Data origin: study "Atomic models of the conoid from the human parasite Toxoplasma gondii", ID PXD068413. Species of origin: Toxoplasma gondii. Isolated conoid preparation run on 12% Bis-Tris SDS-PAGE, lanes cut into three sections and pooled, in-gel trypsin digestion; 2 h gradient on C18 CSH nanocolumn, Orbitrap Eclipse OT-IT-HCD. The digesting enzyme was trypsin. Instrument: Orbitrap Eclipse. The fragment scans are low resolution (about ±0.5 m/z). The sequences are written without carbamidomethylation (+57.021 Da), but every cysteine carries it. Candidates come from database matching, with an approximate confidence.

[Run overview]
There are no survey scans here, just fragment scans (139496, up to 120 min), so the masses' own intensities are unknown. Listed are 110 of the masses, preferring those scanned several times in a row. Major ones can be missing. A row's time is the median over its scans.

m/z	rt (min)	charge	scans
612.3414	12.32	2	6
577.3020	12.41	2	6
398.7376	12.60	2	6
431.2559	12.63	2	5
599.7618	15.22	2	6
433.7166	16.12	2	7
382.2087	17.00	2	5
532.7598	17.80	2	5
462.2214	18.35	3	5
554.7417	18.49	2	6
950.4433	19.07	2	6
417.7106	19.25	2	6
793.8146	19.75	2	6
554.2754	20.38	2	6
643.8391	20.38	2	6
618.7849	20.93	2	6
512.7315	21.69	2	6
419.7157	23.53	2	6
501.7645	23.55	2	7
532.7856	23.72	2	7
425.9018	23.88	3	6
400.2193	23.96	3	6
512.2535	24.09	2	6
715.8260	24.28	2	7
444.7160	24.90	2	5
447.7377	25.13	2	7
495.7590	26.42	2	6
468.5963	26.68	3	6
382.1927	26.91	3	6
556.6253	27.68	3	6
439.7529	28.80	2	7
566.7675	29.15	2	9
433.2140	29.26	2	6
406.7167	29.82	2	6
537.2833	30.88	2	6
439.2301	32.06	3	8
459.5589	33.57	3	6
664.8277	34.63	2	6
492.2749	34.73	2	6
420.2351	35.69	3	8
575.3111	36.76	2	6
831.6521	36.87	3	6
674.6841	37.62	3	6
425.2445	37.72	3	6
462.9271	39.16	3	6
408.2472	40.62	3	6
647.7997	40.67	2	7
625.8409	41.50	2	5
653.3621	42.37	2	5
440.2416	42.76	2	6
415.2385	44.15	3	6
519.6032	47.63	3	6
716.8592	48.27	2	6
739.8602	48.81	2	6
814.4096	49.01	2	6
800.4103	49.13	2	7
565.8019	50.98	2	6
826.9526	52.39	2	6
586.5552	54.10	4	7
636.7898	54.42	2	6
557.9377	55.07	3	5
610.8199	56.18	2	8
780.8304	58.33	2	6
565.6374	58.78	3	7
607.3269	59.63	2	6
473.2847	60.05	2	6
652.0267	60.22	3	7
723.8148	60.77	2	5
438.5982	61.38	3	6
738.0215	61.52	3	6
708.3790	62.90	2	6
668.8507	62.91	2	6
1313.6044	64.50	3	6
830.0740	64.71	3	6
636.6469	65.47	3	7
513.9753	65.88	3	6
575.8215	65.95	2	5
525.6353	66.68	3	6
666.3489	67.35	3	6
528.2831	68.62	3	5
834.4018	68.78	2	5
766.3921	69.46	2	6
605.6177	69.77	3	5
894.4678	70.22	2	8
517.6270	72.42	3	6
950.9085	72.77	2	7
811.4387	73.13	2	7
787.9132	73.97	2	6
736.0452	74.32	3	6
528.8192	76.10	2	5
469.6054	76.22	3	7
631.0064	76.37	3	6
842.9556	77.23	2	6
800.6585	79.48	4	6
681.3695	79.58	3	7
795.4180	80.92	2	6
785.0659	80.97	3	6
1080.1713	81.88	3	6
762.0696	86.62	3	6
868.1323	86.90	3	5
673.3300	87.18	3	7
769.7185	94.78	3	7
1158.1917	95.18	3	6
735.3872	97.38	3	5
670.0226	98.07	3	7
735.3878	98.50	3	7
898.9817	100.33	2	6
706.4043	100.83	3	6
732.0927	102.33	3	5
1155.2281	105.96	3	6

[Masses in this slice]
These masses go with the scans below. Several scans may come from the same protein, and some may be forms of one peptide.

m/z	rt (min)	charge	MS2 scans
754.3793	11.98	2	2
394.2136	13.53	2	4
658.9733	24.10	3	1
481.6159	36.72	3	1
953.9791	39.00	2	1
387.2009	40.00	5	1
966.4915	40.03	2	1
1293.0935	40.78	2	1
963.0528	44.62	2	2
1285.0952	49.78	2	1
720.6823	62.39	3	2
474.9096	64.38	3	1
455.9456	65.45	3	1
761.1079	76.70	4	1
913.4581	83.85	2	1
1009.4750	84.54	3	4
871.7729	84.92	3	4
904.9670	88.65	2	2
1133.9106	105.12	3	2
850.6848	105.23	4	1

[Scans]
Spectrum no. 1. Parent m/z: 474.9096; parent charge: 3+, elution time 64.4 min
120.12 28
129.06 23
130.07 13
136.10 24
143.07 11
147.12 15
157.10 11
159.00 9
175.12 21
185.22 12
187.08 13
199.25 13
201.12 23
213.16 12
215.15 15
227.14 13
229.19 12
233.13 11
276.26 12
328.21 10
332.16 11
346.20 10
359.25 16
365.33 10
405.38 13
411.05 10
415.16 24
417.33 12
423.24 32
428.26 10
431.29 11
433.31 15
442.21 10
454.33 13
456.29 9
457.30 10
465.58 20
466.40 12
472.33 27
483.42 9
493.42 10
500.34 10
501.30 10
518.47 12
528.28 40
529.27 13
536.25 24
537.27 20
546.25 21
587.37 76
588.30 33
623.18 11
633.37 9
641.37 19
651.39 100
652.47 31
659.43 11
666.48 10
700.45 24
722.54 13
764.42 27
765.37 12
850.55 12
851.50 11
What each peak is: -
Putative peptide: unknown

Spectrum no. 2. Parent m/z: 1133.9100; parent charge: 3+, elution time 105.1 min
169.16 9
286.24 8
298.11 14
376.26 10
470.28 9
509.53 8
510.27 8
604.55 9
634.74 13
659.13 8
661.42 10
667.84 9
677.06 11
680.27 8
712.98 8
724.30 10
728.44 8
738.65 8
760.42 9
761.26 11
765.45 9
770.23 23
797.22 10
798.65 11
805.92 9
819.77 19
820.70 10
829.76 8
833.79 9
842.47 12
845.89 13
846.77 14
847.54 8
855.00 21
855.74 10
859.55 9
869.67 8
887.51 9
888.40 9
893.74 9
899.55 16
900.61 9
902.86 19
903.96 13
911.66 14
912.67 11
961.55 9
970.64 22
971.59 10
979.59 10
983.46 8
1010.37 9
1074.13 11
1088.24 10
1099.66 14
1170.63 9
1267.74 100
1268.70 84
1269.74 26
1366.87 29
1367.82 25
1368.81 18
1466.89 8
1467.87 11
What each peak is:
- y5, 509.53
- y8, 842.47
- y9, 899.55
- y10, 970.64
- y11, 1099.66
- y12, 1170.63
- y13, 1267.74
- y14, 1366.87
- y17 2+, 846.77
- b3, 376.26
- b6, 765.45
- b8, 979.59
- b12 2+, 677.06
- b14 2+, 770.23
- b15 2+, 819.77
- b16 2+, 855.00
- b17 2+, 911.66
- b8-H2O, 961.55
- y9 isotope, 900.61
- y10 isotope, 971.59
- y13 isotope, 1268.70
- y14 isotope, 1367.82
Putative peptide: DFIKNM[+15.9949]ITGTSQADVALLVVPAEAGGFEGAFSK 0.99

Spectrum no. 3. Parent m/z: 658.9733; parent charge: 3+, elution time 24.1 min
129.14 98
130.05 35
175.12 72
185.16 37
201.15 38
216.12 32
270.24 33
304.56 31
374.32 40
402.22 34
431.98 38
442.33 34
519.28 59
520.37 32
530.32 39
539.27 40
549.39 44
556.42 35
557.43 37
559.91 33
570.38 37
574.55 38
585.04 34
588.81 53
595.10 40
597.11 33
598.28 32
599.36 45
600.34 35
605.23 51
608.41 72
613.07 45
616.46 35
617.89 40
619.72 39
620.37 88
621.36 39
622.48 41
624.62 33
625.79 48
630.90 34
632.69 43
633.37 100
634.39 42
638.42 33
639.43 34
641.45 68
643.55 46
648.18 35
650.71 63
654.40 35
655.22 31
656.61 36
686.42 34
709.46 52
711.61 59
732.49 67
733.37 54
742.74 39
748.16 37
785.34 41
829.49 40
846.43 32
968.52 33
What each peak is:
- y1, 175.12
- y6, 633.37
- y7, 732.49
- y11 2+, 617.89
- b5, 539.27
- b6, 654.40
- b11 2+, 622.48
- b2 or b5 2+, 270.24
- y6 isotope, 634.39
Putative peptide: LRPTADSEEDEVSNDAAR 0.99

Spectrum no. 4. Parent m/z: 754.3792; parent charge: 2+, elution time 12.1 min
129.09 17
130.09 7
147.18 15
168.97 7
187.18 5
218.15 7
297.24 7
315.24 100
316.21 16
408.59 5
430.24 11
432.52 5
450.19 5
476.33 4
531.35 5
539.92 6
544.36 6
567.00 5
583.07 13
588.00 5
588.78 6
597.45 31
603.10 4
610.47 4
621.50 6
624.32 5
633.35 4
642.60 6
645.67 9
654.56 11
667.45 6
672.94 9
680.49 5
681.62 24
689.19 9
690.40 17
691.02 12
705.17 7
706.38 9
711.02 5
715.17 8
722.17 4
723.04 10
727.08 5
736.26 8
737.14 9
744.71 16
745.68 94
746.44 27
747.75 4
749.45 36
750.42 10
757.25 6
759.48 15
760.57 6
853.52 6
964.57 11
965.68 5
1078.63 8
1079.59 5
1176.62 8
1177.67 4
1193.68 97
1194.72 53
What each peak is:
- y1, 147.18
- y2, 218.15
- y3, 315.24
- y4, 430.24
- y5, 544.36
- y7, 759.48
- b4, 476.33
- b7, 749.45
- b9, 964.57
- b10, 1078.63
- b11, 1193.68
- b11 2+, 597.45
- b13 2+, 681.62
- y3-H2O, 297.24
- b11-NH3, 1176.62
- a1 or y1-H2O, 129.09
- precursor-H2O 2+, 745.68
- b7 isotope, 750.42
- y7 isotope, 760.57
- b9 isotope, 965.68
- b10 isotope, 1079.59
- b11-NH3 isotope, 1177.67
- b11 isotope, 1194.72
Putative peptide: RGYVASDSKNDPAK 0.99

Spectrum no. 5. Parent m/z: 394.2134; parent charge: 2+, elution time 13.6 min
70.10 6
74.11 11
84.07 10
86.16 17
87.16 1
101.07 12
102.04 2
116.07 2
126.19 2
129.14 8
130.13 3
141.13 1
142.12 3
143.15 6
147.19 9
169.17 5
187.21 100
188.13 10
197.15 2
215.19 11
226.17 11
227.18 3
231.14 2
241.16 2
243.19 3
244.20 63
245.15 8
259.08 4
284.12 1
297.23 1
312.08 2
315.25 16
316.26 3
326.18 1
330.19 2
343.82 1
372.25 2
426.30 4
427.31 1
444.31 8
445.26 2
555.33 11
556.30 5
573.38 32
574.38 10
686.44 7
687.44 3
What each peak is:
- y1, 147.19
- y2, 244.20
- y3, 315.25
- y4, 444.31
- y5, 573.38
- y6, 686.44
- b2, 215.19
- y1-H2O, 129.14
- y2-H2O, 226.17
- y4-H2O, 426.30
- y5-H2O, 555.33
- a1, 74.11
- a2, 187.21
- imm P, 70.10
- imm L/I, 86.16
- y5 isotope, 574.38
- y6 isotope, 687.44
Putative peptide: TLEEAPK 0.99

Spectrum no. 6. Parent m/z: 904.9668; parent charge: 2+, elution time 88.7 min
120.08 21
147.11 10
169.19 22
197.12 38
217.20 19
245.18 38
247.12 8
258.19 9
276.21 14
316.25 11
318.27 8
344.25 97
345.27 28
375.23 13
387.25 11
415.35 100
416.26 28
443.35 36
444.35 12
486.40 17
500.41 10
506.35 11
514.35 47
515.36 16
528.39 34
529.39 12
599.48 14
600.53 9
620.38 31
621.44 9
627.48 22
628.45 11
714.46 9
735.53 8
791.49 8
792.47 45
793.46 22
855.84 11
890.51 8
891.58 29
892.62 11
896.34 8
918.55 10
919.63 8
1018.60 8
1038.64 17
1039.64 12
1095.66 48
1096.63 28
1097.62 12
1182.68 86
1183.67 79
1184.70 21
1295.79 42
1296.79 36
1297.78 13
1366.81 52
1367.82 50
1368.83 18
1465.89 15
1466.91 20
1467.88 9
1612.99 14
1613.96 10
What each peak is:
- y1, 147.11
- y2, 276.21
- y3, 375.23
- y4, 506.35
- y5, 620.38
- y6, 735.53
- y7, 792.47
- y8, 891.58
- y9, 1038.64
- y10, 1095.66
- y11, 1182.68
- y12, 1295.79
- y13, 1366.81
- y14, 1465.89
- y15, 1612.99
- y16 2+, 855.84
- b2, 197.12
- b3, 344.25
- b4, 443.35
- b5, 514.35
- b6, 627.48
- b7, 714.46
- b9, 918.55
- y2-H2O, 258.19
- a2, 169.19
- a3, 316.25
- a4, 415.35
- a5, 486.40
- a6, 599.48
- precursor-H2O 2+, 896.34
- imm F, 120.08
- b4 isotope, 444.35
- b5 isotope, 515.36
- y5 isotope, 621.44
- b6 isotope, 628.45
- y7 isotope, 793.46
- y8 isotope, 892.62
- y9 isotope, 1039.64
- y10 isotope, 1096.63
- y11 isotope, 1183.67
- y12 isotope, 1296.79
- y13 isotope, 1367.82
- y15 isotope, 1613.96
Putative peptide: VPFVAISGFVGDNMVEK 0.99

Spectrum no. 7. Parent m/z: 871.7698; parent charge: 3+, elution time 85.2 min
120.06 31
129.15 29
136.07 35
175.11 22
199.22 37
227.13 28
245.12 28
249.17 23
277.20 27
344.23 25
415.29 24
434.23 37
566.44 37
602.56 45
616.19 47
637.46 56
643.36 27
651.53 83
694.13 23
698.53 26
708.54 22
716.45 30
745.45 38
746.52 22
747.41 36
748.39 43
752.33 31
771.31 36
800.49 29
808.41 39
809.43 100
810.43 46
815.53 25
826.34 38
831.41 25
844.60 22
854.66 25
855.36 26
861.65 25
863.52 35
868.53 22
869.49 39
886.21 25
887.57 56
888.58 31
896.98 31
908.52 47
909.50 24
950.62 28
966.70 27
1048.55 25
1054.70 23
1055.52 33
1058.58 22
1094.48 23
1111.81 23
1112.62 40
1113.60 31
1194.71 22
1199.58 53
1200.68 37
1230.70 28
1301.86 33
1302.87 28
What each peak is:
- y5, 637.46
- y6, 752.33
- y7, 809.43
- y8, 908.52
- y9, 1055.52
- y10, 1112.62
- y11, 1199.58
- y15 2+, 815.53
- b4, 434.23
- b8, 887.57
- b10 2+, 566.44
- b11, 1230.70
- b11 2+, 616.19
- b12, 1301.86
- b12 2+, 651.53
- y10-H2O, 1094.48
- b6-NH3, 643.36
- b9-H2O, 966.70
- b16-H2O 2+, 844.60
- a2 or y1-H2O, 129.15
- imm F, 120.06
- imm Y, 136.07
- y7 isotope, 810.43
- b8 isotope, 888.58
- y8 isotope, 909.50
- y10 isotope, 1113.60
- y11 isotope, 1200.68
- b12 isotope, 1302.87
Putative peptide: VGYNPEKVPFVAISGFVGDN[+0.9840]M[+15.9949]VEK 0.80

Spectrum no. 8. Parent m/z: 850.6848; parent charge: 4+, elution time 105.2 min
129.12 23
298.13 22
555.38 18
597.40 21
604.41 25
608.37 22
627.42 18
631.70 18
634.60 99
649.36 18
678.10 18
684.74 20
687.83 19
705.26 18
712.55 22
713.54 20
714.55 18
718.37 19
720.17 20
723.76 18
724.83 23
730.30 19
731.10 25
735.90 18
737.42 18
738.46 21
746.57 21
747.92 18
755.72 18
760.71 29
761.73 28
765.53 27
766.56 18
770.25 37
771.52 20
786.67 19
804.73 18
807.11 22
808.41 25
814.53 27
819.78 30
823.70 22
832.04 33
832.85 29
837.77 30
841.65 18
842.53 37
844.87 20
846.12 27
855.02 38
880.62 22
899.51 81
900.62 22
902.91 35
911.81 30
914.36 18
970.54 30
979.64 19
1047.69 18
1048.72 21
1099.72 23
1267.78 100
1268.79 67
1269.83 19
Same neutral mass as scan 2, at another charge and at about the same time. Recurring here: that scan's b15 2+, b16 2+, b17 2+, y8, y9, y10, y11 and y13.
What each peak is:
- y8, 842.53
- y9, 899.51
- y10, 970.54
- y11, 1099.72
- y13, 1267.78
- y13 2+, 634.60
- b6, 765.53
- b8, 979.64
- b13 2+, 712.55
- b14 2+, 770.25
- b15 2+, 819.78
- b16 2+, 855.02
- b17 2+, 911.81
- y17-H2O 2+, 837.77
- y9 isotope, 900.62
- y13 isotope, 1268.79
Putative peptide: DFIKNM[+15.9949]ITGTSQADVALLVVPAEAGGFEGAFSK 0.90

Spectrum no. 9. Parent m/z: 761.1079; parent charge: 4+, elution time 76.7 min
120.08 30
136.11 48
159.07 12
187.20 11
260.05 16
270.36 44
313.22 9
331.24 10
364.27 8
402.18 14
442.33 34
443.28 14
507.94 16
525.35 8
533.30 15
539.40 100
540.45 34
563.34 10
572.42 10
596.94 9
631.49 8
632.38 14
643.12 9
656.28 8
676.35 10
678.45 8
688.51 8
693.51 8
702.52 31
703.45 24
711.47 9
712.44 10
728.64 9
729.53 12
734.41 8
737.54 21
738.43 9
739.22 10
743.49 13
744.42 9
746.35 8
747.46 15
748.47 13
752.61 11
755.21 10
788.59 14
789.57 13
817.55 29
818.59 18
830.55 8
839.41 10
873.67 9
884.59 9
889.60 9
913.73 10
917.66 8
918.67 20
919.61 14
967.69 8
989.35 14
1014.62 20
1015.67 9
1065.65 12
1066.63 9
What each peak is:
- y4, 442.33
- y5, 539.40
- y5 2+, 270.36
- y6, 702.52
- y7, 817.55
- y9, 1065.65
- b4, 331.24
- b5, 402.18
- b6, 533.30
- b7, 632.38
- b8, 746.35
- b16 2+, 839.41
- b19 2+, 989.35
- b4-H2O, 313.22
- b16-H2O 2+, 830.55
- y16 2+ or y8, 918.67
- imm F, 120.08
- imm Y, 136.11
- y4 isotope, 443.28
- y5 isotope, 540.45
- y7 isotope, 818.59
- y9 isotope, 1066.63
Putative peptide: SGDAAMVNM[+15.9949]EPSKPM[+15.9949]VVEAFTDYPPLGR 0.75 or SGDAAM[+15.9949]VNM[+15.9949]EPSKPMVVEAFTDYPPLGR 0.15 or SGDAAM[+15.9949]VNMEPSKPM[+15.9949]VVEAFTDYPPLGR 0.10

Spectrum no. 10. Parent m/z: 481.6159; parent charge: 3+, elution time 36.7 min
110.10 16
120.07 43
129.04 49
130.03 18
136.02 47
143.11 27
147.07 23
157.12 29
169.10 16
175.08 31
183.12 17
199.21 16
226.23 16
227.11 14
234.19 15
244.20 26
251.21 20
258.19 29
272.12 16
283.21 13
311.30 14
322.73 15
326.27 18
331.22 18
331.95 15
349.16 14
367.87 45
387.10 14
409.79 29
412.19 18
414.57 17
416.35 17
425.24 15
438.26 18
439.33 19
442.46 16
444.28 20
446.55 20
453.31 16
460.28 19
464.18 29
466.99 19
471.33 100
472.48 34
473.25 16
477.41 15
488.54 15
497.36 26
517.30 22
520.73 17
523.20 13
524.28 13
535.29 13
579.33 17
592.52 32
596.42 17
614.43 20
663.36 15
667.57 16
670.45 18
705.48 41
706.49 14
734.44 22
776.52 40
What each peak is: -
Putative peptide: unassigned

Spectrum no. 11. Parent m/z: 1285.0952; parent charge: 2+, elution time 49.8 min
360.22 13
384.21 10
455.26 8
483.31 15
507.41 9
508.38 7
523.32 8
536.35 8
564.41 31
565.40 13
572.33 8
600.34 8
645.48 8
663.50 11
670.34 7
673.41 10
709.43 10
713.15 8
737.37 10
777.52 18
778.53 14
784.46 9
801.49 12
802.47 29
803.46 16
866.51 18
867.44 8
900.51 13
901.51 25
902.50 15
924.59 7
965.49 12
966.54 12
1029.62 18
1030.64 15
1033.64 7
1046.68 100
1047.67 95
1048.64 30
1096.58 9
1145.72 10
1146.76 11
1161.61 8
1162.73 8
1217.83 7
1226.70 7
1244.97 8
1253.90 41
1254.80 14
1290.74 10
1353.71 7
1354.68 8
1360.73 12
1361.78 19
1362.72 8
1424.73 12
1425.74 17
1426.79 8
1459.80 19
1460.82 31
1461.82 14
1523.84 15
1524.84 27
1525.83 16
What each peak is:
- y3, 360.22
- y4, 507.41
- y5, 564.41
- y6, 663.50
- y7, 777.52
- y10, 1046.68
- y11, 1145.72
- b5, 600.34
- b6, 737.37
- b7, 866.51
- b8, 965.49
- b9, 1096.58
- b11, 1353.71
- b12, 1424.73
- b12 2+, 713.15
- b13, 1523.84
- y6-H2O, 645.48
- y10-NH3, 1029.62
- a5, 572.33
- a6, 709.43
- y5 isotope, 565.40
- b7 isotope, 867.44
- y10-NH3 isotope, 1030.64
Putative peptide: SVEM[+15.9949]HHEVMEQAVPGDNVGFNVK 0.98

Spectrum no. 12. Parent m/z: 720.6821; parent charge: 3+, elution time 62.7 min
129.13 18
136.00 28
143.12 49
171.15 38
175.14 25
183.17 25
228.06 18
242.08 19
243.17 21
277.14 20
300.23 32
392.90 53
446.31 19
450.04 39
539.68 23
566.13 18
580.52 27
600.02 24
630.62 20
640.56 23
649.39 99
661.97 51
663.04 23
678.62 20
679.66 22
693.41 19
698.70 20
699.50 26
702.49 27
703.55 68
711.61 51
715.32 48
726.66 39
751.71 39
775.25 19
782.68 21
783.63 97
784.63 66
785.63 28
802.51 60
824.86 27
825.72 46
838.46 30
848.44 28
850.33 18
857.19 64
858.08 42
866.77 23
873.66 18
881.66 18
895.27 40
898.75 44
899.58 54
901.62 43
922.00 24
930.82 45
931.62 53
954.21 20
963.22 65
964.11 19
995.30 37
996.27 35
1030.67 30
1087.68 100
What each peak is: -
Putative peptide: no peptide assigned

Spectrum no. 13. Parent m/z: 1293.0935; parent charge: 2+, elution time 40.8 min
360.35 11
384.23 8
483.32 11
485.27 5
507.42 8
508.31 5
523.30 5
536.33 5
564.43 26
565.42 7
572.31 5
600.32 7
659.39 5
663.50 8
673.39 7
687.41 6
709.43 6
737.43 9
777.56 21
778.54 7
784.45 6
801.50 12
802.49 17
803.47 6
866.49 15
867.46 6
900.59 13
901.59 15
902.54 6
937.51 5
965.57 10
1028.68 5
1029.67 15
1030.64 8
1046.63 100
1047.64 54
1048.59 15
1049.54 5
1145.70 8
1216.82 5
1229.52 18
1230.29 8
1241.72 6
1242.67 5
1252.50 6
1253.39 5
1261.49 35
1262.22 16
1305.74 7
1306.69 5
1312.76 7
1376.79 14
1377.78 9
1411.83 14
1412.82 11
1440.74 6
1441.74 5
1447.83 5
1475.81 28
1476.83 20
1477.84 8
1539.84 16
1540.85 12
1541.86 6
Relative to scan 11, the neutral mass is about 16.00 Da heavier. The peaks in common include that scan's b8, y3, y4, y5, y6, y7, y10 and y11. Shifted by that mass: that scan's b12 to 1440.74, b13 to 1539.84.
What each peak is:
- y3, 360.35
- y4, 507.42
- y5, 564.43
- y6, 663.50
- y7, 777.56
- y10, 1046.63
- y11, 1145.70
- y12, 1216.82
- b5, 600.32
- b6, 737.43
- b7, 866.49
- b8, 965.57
- b10, 1241.72
- b12, 1440.74
- b13, 1539.84
- y10-H2O, 1028.68
- y10-NH3, 1029.67
- a5, 572.31
- a6, 709.43
- a8, 937.51
- y5 isotope, 565.42
- y7 isotope, 778.54
- b7 isotope, 867.46
- y10-NH3 isotope, 1030.64
- y10 isotope, 1047.64
- b10 isotope, 1242.67
- b12 isotope, 1441.74
- b13 isotope, 1540.85
Putative peptide: SVEM[+15.9949]HHEVM[+15.9949]EQAVPGDNVGFNVK 0.99

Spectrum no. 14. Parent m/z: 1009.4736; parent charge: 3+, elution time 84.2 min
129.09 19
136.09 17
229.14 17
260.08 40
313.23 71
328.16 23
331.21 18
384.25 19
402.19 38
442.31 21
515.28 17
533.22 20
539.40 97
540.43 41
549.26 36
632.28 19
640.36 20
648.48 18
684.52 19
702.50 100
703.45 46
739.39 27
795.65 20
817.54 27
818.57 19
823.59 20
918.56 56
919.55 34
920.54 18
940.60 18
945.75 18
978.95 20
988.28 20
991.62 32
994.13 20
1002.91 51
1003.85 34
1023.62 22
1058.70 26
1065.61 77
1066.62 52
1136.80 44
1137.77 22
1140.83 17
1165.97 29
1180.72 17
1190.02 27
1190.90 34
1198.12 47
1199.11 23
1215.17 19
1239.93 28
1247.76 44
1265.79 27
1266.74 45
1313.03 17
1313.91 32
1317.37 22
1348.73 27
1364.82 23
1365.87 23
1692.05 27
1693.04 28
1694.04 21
What each peak is:
- y4, 442.31
- y5, 539.40
- y6, 702.50
- y7, 817.54
- y8, 918.56
- y9, 1065.61
- y10, 1136.80
- y11, 1265.79
- y12, 1364.82
- y15, 1692.05
- y18 2+, 1002.91
- y20 2+, 1140.83
- y21 2+, 1198.12
- y22 2+, 1247.76
- y23 2+, 1313.03
- y24 2+, 1348.73
- b3, 260.08
- b4, 331.21
- b5, 402.19
- b6, 533.22
- b7, 632.28
- y6-H2O, 684.52
- b4-H2O, 313.23
- b5-H2O, 384.25
- b6-H2O, 515.28
- imm Y, 136.09
- y5 isotope, 540.43
- y6 isotope, 703.45
- y8 isotope, 919.55
- y9 isotope, 1066.62
- y10 isotope, 1137.77
- y12 isotope, 1365.87
- y15 isotope, 1693.04
Putative peptide: SGDAAMVN[+0.9840]M[+15.9949]EPSKPMVVEAFTDYPPLGR 0.80

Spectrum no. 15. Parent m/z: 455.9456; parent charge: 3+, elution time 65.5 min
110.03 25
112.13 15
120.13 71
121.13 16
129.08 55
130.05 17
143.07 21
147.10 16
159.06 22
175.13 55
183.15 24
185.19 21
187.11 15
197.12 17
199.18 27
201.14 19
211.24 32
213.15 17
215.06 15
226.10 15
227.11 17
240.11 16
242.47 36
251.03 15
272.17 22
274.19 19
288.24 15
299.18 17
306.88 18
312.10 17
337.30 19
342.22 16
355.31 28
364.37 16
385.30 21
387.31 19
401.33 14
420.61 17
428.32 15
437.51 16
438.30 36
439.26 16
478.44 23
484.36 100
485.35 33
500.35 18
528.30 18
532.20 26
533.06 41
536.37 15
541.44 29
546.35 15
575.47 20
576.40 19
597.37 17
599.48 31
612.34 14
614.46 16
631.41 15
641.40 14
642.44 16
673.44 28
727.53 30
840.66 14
What each peak is:
- y1, 175.13
- y2, 274.19
- y3, 387.31
- y4, 484.36
- y5, 599.48
- y6, 727.53
- y6 2+, 364.37
- y7, 840.66
- y9 2+, 541.44
- y4 isotope, 485.35
Putative peptide: NGLQLLKDPLVR 0.99

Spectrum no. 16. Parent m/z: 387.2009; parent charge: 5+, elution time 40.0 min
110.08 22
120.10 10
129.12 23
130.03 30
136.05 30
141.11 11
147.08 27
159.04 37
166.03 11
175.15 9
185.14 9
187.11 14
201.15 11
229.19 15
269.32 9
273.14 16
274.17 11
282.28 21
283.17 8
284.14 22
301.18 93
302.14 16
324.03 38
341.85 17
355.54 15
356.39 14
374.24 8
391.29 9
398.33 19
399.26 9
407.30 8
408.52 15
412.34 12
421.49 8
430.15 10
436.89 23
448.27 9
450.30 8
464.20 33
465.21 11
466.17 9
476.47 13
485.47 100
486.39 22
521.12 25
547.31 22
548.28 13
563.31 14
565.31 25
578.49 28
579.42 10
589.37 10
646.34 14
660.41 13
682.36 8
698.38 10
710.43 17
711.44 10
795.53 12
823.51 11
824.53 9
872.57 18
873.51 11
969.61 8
What each peak is:
- y1, 147.08
- y3, 407.30
- y6 2+, 408.52
- y7, 872.57
- y7 2+, 436.89
- y8, 969.61
- y8 2+, 485.47
- y8 3+, 324.03
- y9 2+, 521.12
- y10 2+, 578.49
- b2, 301.18
- b3, 464.20
- b4, 565.31
- y1-H2O, 129.12
- y5-H2O, 660.41
- b4-H2O, 547.31
- b5-H2O, 646.34
- a2, 273.14
- imm H, 110.08
- imm F, 120.10
- b3 isotope, 465.21
- y7 isotope, 873.51
Putative peptide: YHYTVIDAPGHRDFIK 0.99

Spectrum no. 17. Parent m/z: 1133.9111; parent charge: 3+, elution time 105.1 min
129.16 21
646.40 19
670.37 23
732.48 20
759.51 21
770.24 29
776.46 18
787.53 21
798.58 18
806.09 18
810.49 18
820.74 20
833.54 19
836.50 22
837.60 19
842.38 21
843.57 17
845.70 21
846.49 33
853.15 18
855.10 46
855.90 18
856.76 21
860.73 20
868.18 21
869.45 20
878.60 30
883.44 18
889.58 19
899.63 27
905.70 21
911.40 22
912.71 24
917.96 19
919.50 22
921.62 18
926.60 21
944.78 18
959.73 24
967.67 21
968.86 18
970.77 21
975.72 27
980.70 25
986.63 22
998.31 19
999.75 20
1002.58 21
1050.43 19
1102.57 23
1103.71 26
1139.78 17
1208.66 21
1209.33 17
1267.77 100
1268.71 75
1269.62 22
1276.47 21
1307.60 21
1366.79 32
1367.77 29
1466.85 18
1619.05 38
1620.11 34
The same neutral mass as scan 8, at another charge and at about the same time. The peaks in common include that scan's b14 2+, b16 2+, y9 and y13.
What each peak is:
- y9, 899.63
- y13, 1267.77
- y14, 1366.79
- y17 2+, 846.49
- b7, 878.60
- b14 2+, 770.24
- b16 2+, 855.10
- y1-H2O, 129.16
- y13 isotope, 1268.71
- y14 isotope, 1367.77
Putative peptide: DFIKNM[+15.9949]ITGTSQADVALLVVPAEAGGFEGAFSK 0.90

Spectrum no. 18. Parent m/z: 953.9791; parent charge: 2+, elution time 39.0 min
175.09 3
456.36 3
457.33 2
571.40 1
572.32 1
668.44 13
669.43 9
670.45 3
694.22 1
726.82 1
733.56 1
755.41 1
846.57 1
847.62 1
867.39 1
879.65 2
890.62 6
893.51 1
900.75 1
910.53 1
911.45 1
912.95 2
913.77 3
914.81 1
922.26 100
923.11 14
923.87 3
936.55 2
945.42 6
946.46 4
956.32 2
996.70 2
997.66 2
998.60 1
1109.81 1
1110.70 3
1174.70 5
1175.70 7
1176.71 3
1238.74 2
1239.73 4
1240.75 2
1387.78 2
What each peak is: -
Putative peptide: no peptide assigned

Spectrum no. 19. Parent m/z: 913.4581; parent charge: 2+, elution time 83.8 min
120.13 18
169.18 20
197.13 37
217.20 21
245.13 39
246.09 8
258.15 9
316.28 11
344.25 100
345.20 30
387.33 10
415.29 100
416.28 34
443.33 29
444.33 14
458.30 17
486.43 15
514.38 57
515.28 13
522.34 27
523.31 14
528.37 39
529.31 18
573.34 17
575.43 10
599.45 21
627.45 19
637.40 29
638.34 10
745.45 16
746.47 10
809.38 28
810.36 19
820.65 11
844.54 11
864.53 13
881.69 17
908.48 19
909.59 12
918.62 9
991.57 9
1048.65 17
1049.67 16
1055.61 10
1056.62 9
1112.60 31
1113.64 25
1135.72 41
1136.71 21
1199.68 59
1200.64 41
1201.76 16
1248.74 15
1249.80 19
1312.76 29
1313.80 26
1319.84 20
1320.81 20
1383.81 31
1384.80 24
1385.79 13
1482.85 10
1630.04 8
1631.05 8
Against scan 6, this peptide measures about 16.98 Da heavier. Recurring here: scan 6's b2, b3, b4, b5, b6 and b9. Moved by the same mass: scan 6's y5 to 637.40, y7 to 809.38, y8 to 908.48, y9 to 1055.61, y10 to 1112.60.
What each peak is:
- y4, 522.34
- y5, 637.40
- y7, 809.38
- y8, 908.48
- y9, 1055.61
- y9 2+, 528.37
- y10, 1112.60
- y11, 1199.68
- y12, 1312.76
- y13, 1383.81
- y14, 1482.85
- b2, 197.13
- b3, 344.25
- b4, 443.33
- b5, 514.38
- b6, 627.45
- b9, 918.62
- y2-H2O, 258.15
- a2, 169.18
- a3, 316.28
- a4, 415.29
- a5, 486.43
- a6, 599.45
- imm F, 120.13
- b5 isotope, 515.28
- y5 isotope, 638.34
- y7 isotope, 810.36
- y8 isotope, 909.59
- y10 isotope, 1113.64
- y11 isotope, 1200.64
- y12 isotope, 1313.80
- y13 isotope, 1384.80
Putative peptide: VPFVAISGFVGDN[+0.9840]M[+15.9949]VEK 0.95

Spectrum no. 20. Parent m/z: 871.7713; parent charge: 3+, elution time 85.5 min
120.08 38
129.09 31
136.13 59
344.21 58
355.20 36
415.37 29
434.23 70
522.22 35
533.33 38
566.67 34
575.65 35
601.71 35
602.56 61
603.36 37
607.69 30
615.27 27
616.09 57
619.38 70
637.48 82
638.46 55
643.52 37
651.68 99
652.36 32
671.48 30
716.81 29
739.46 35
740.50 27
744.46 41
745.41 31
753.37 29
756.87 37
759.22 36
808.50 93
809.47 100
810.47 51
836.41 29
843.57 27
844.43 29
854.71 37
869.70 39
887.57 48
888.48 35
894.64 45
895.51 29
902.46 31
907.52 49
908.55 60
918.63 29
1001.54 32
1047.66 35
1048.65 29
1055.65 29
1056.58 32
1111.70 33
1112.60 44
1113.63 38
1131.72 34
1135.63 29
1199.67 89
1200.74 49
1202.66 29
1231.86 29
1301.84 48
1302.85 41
Against scan 19, the neutral mass is about 787.39 Da heavier. Recurring here: that scan's y5, y7, y8, y9, y10 and y11. Shifted by that mass: that scan's b3 to 1131.72 (b10 here), b5 to 1301.84 (b12 here).
What each peak is:
- y5, 637.48
- y7, 809.47
- y8, 908.55
- y9, 1055.65
- y10, 1112.60
- y11, 1199.67
- y18 3+, 652.36
- b4, 434.23
- b8, 887.57
- b10, 1131.72
- b10 2+, 566.67
- b11 2+, 616.09
- b12, 1301.84
- b12 2+, 651.68
- b16-H2O 2+, 844.43
- imm F, 120.08
- imm Y, 136.13
- y7 isotope, 810.47
- y10 isotope, 1113.63
- y11 isotope, 1200.74
- b12 isotope, 1302.85
Putative peptide: VGYNPEKVPFVAISGFVGDN[+0.9840]M[+15.9949]VEK 0.95

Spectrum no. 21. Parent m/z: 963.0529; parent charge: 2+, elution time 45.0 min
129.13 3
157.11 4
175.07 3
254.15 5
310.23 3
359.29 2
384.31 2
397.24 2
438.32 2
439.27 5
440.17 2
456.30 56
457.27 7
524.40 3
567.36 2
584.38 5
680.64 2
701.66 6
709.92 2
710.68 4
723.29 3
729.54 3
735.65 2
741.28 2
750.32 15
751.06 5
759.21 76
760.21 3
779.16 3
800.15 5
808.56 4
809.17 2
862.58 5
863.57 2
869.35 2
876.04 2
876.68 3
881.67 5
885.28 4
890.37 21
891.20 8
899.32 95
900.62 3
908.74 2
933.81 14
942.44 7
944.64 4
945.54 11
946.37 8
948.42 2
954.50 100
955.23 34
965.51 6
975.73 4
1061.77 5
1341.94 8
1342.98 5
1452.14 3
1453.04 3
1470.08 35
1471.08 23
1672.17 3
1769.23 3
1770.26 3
What each peak is:
- y2, 310.23
- y4, 524.40
- y7, 862.58
- y8, 975.73
- y11, 1341.94
- y12, 1470.08
- y12 2+, 735.65
- y14, 1672.17
- y15, 1769.23
- y15 2+, 885.28
- b2, 254.15
- b4, 456.30
- b5, 584.38
- b13 2+, 759.21
- b15 2+, 890.37
- y12-NH3, 1453.04
- b4-H2O, 438.32
- b4-NH3, 439.27
- b5-NH3, 567.36
- b8-NH3, 933.81
- b13-H2O 2+ or b13-NH3 2+, 750.32
- precursor-H2O 2+, 954.50
- b4-NH3 isotope, 440.17
- b4 isotope, 457.27
- y7 isotope, 863.57
- y11 isotope, 1342.98
- y12 isotope, 1471.08
- y15 isotope, 1770.26
Putative peptide: RPSDKPLRLPLQDVYK 0.99

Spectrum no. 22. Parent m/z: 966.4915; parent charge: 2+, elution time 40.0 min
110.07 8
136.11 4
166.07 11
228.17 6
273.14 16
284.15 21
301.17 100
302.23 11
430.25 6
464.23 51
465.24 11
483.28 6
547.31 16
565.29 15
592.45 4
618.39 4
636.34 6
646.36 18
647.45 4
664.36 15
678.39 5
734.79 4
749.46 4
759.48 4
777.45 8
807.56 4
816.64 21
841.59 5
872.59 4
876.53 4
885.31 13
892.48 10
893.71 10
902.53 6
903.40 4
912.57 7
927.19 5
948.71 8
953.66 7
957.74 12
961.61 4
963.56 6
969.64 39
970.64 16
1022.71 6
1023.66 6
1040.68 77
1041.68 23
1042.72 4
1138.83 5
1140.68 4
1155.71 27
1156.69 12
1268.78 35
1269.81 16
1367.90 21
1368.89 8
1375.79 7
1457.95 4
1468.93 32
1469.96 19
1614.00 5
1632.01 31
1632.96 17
The same neutral mass as scan 16, at another charge and at about the same time. The peaks in common include scan 16's b2, b3, b4, y7 and y8.
What each peak is:
- y5, 678.39
- y7, 872.59
- y8, 969.64
- y9, 1040.68
- y10, 1155.71
- y11, 1268.78
- y12, 1367.90
- y13, 1468.93
- y14, 1632.01
- y14 2+, 816.64
- y15 2+, 885.31
- b2, 301.17
- b3, 464.23
- b4, 565.29
- b5, 664.36
- b6, 777.45
- b7, 892.48
- b8, 963.56
- b15 2+, 893.71
- y9-H2O, 1022.71
- y9-NH3, 1023.66
- y14-H2O, 1614.00
- y14-H2O 2+, 807.56
- b4-H2O, 547.31
- b5-H2O, 646.36
- b6-H2O, 759.48
- a2, 273.14
- a5, 636.34
- a6, 749.46
- precursor-H2O 2+, 957.74
- imm H, 110.07
- b3 isotope, 465.24
- b5-H2O isotope, 647.45
- y8 isotope, 970.64
- y9 isotope, 1041.68
- y10 isotope, 1156.69
- y11 isotope, 1269.81
- y12 isotope, 1368.89
- y13 isotope, 1469.96
- y14 isotope, 1632.96
Putative peptide: YHYTVIDAPGHRDFIK 0.99

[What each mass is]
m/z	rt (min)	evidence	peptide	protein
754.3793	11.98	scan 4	RGYVASDSKNDPAK	Elongation factor 1-alpha (A0A125YKL3)
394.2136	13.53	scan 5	TLEEAPK	Elongation factor 1-alpha (A0A125YKL3)
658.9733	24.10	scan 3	LRPTADSEEDEVSNDAAR	Adenylosuccinate lyase, putative (A0A125YIR0)
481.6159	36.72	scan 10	not assigned	-
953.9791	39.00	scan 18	not assigned	-
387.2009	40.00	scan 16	YHYTVIDAPGHRDFIK	Elongation factor 1-alpha (A0A125YKL3)
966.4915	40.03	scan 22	YHYTVIDAPGHRDFIK	Elongation factor 1-alpha (A0A125YKL3)
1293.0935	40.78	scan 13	SVEM[+15.9949]HHEVM[+15.9949]EQAVPGDNVGFNVK	Elongation factor 1-alpha (A0A125YKL3)
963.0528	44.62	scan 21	RPSDKPLRLPLQDVYK	Elongation factor 1-alpha (A0A125YKL3)
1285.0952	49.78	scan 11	SVEM[+15.9949]HHEVMEQAVPGDNVGFNVK	Elongation factor 1-alpha (A0A125YKL3)
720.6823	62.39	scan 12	not assigned	-
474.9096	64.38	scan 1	not assigned	-
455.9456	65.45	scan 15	NGLQLLKDPLVR	Adenylosuccinate lyase, putative (A0A125YIR0)
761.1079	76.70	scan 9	SGDAAMVNM[+15.9949]EPSKPM[+15.9949]VVEAFTDYPPLGR (site uncertain)	Elongation factor 1-alpha (A0A125YKL3)
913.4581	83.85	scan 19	VPFVAISGFVGDN[+0.9840]M[+15.9949]VEK	Elongation factor 1-alpha (A0A125YKL3)
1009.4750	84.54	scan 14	SGDAAMVN[+0.9840]M[+15.9949]EPSKPMVVEAFTDYPPLGR (uncertain)	Elongation factor 1-alpha (A0A125YKL3), if the peptide is right
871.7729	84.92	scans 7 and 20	VGYNPEKVPFVAISGFVGDN[+0.9840]M[+15.9949]VEK	Elongation factor 1-alpha (A0A125YKL3)
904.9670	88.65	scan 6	VPFVAISGFVGDNMVEK	Elongation factor 1-alpha (A0A125YKL3)
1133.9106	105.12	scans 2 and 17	DFIKNM[+15.9949]ITGTSQADVALLVVPAEAGGFEGAFSK	Elongation factor 1-alpha (A0A125YKL3)
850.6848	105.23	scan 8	DFIKNM[+15.9949]ITGTSQADVALLVVPAEAGGFEGAFSK	Elongation factor 1-alpha (A0A125YKL3)

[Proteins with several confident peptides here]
- Scans 2, 4, 5, 6, 8, 9, 11, 13, 16, 17, 19, 20, 21 and 22: 9 peptides of Elongation factor 1-alpha (TGME49_286420, A0A125YKL3). These scans cover residues 85-129, 179-202, 226-241, 277-299, 308-321, 372-378 and 382-409 of its 448 residues. Scans 7 and 14 may belong here too.
- Scans 3 and 15: 2 peptides of Adenylosuccinate lyase, putative (TGME49_277760, A0A125YIR0). These scans cover residues 50-67 and 308-319 of its 661 residues.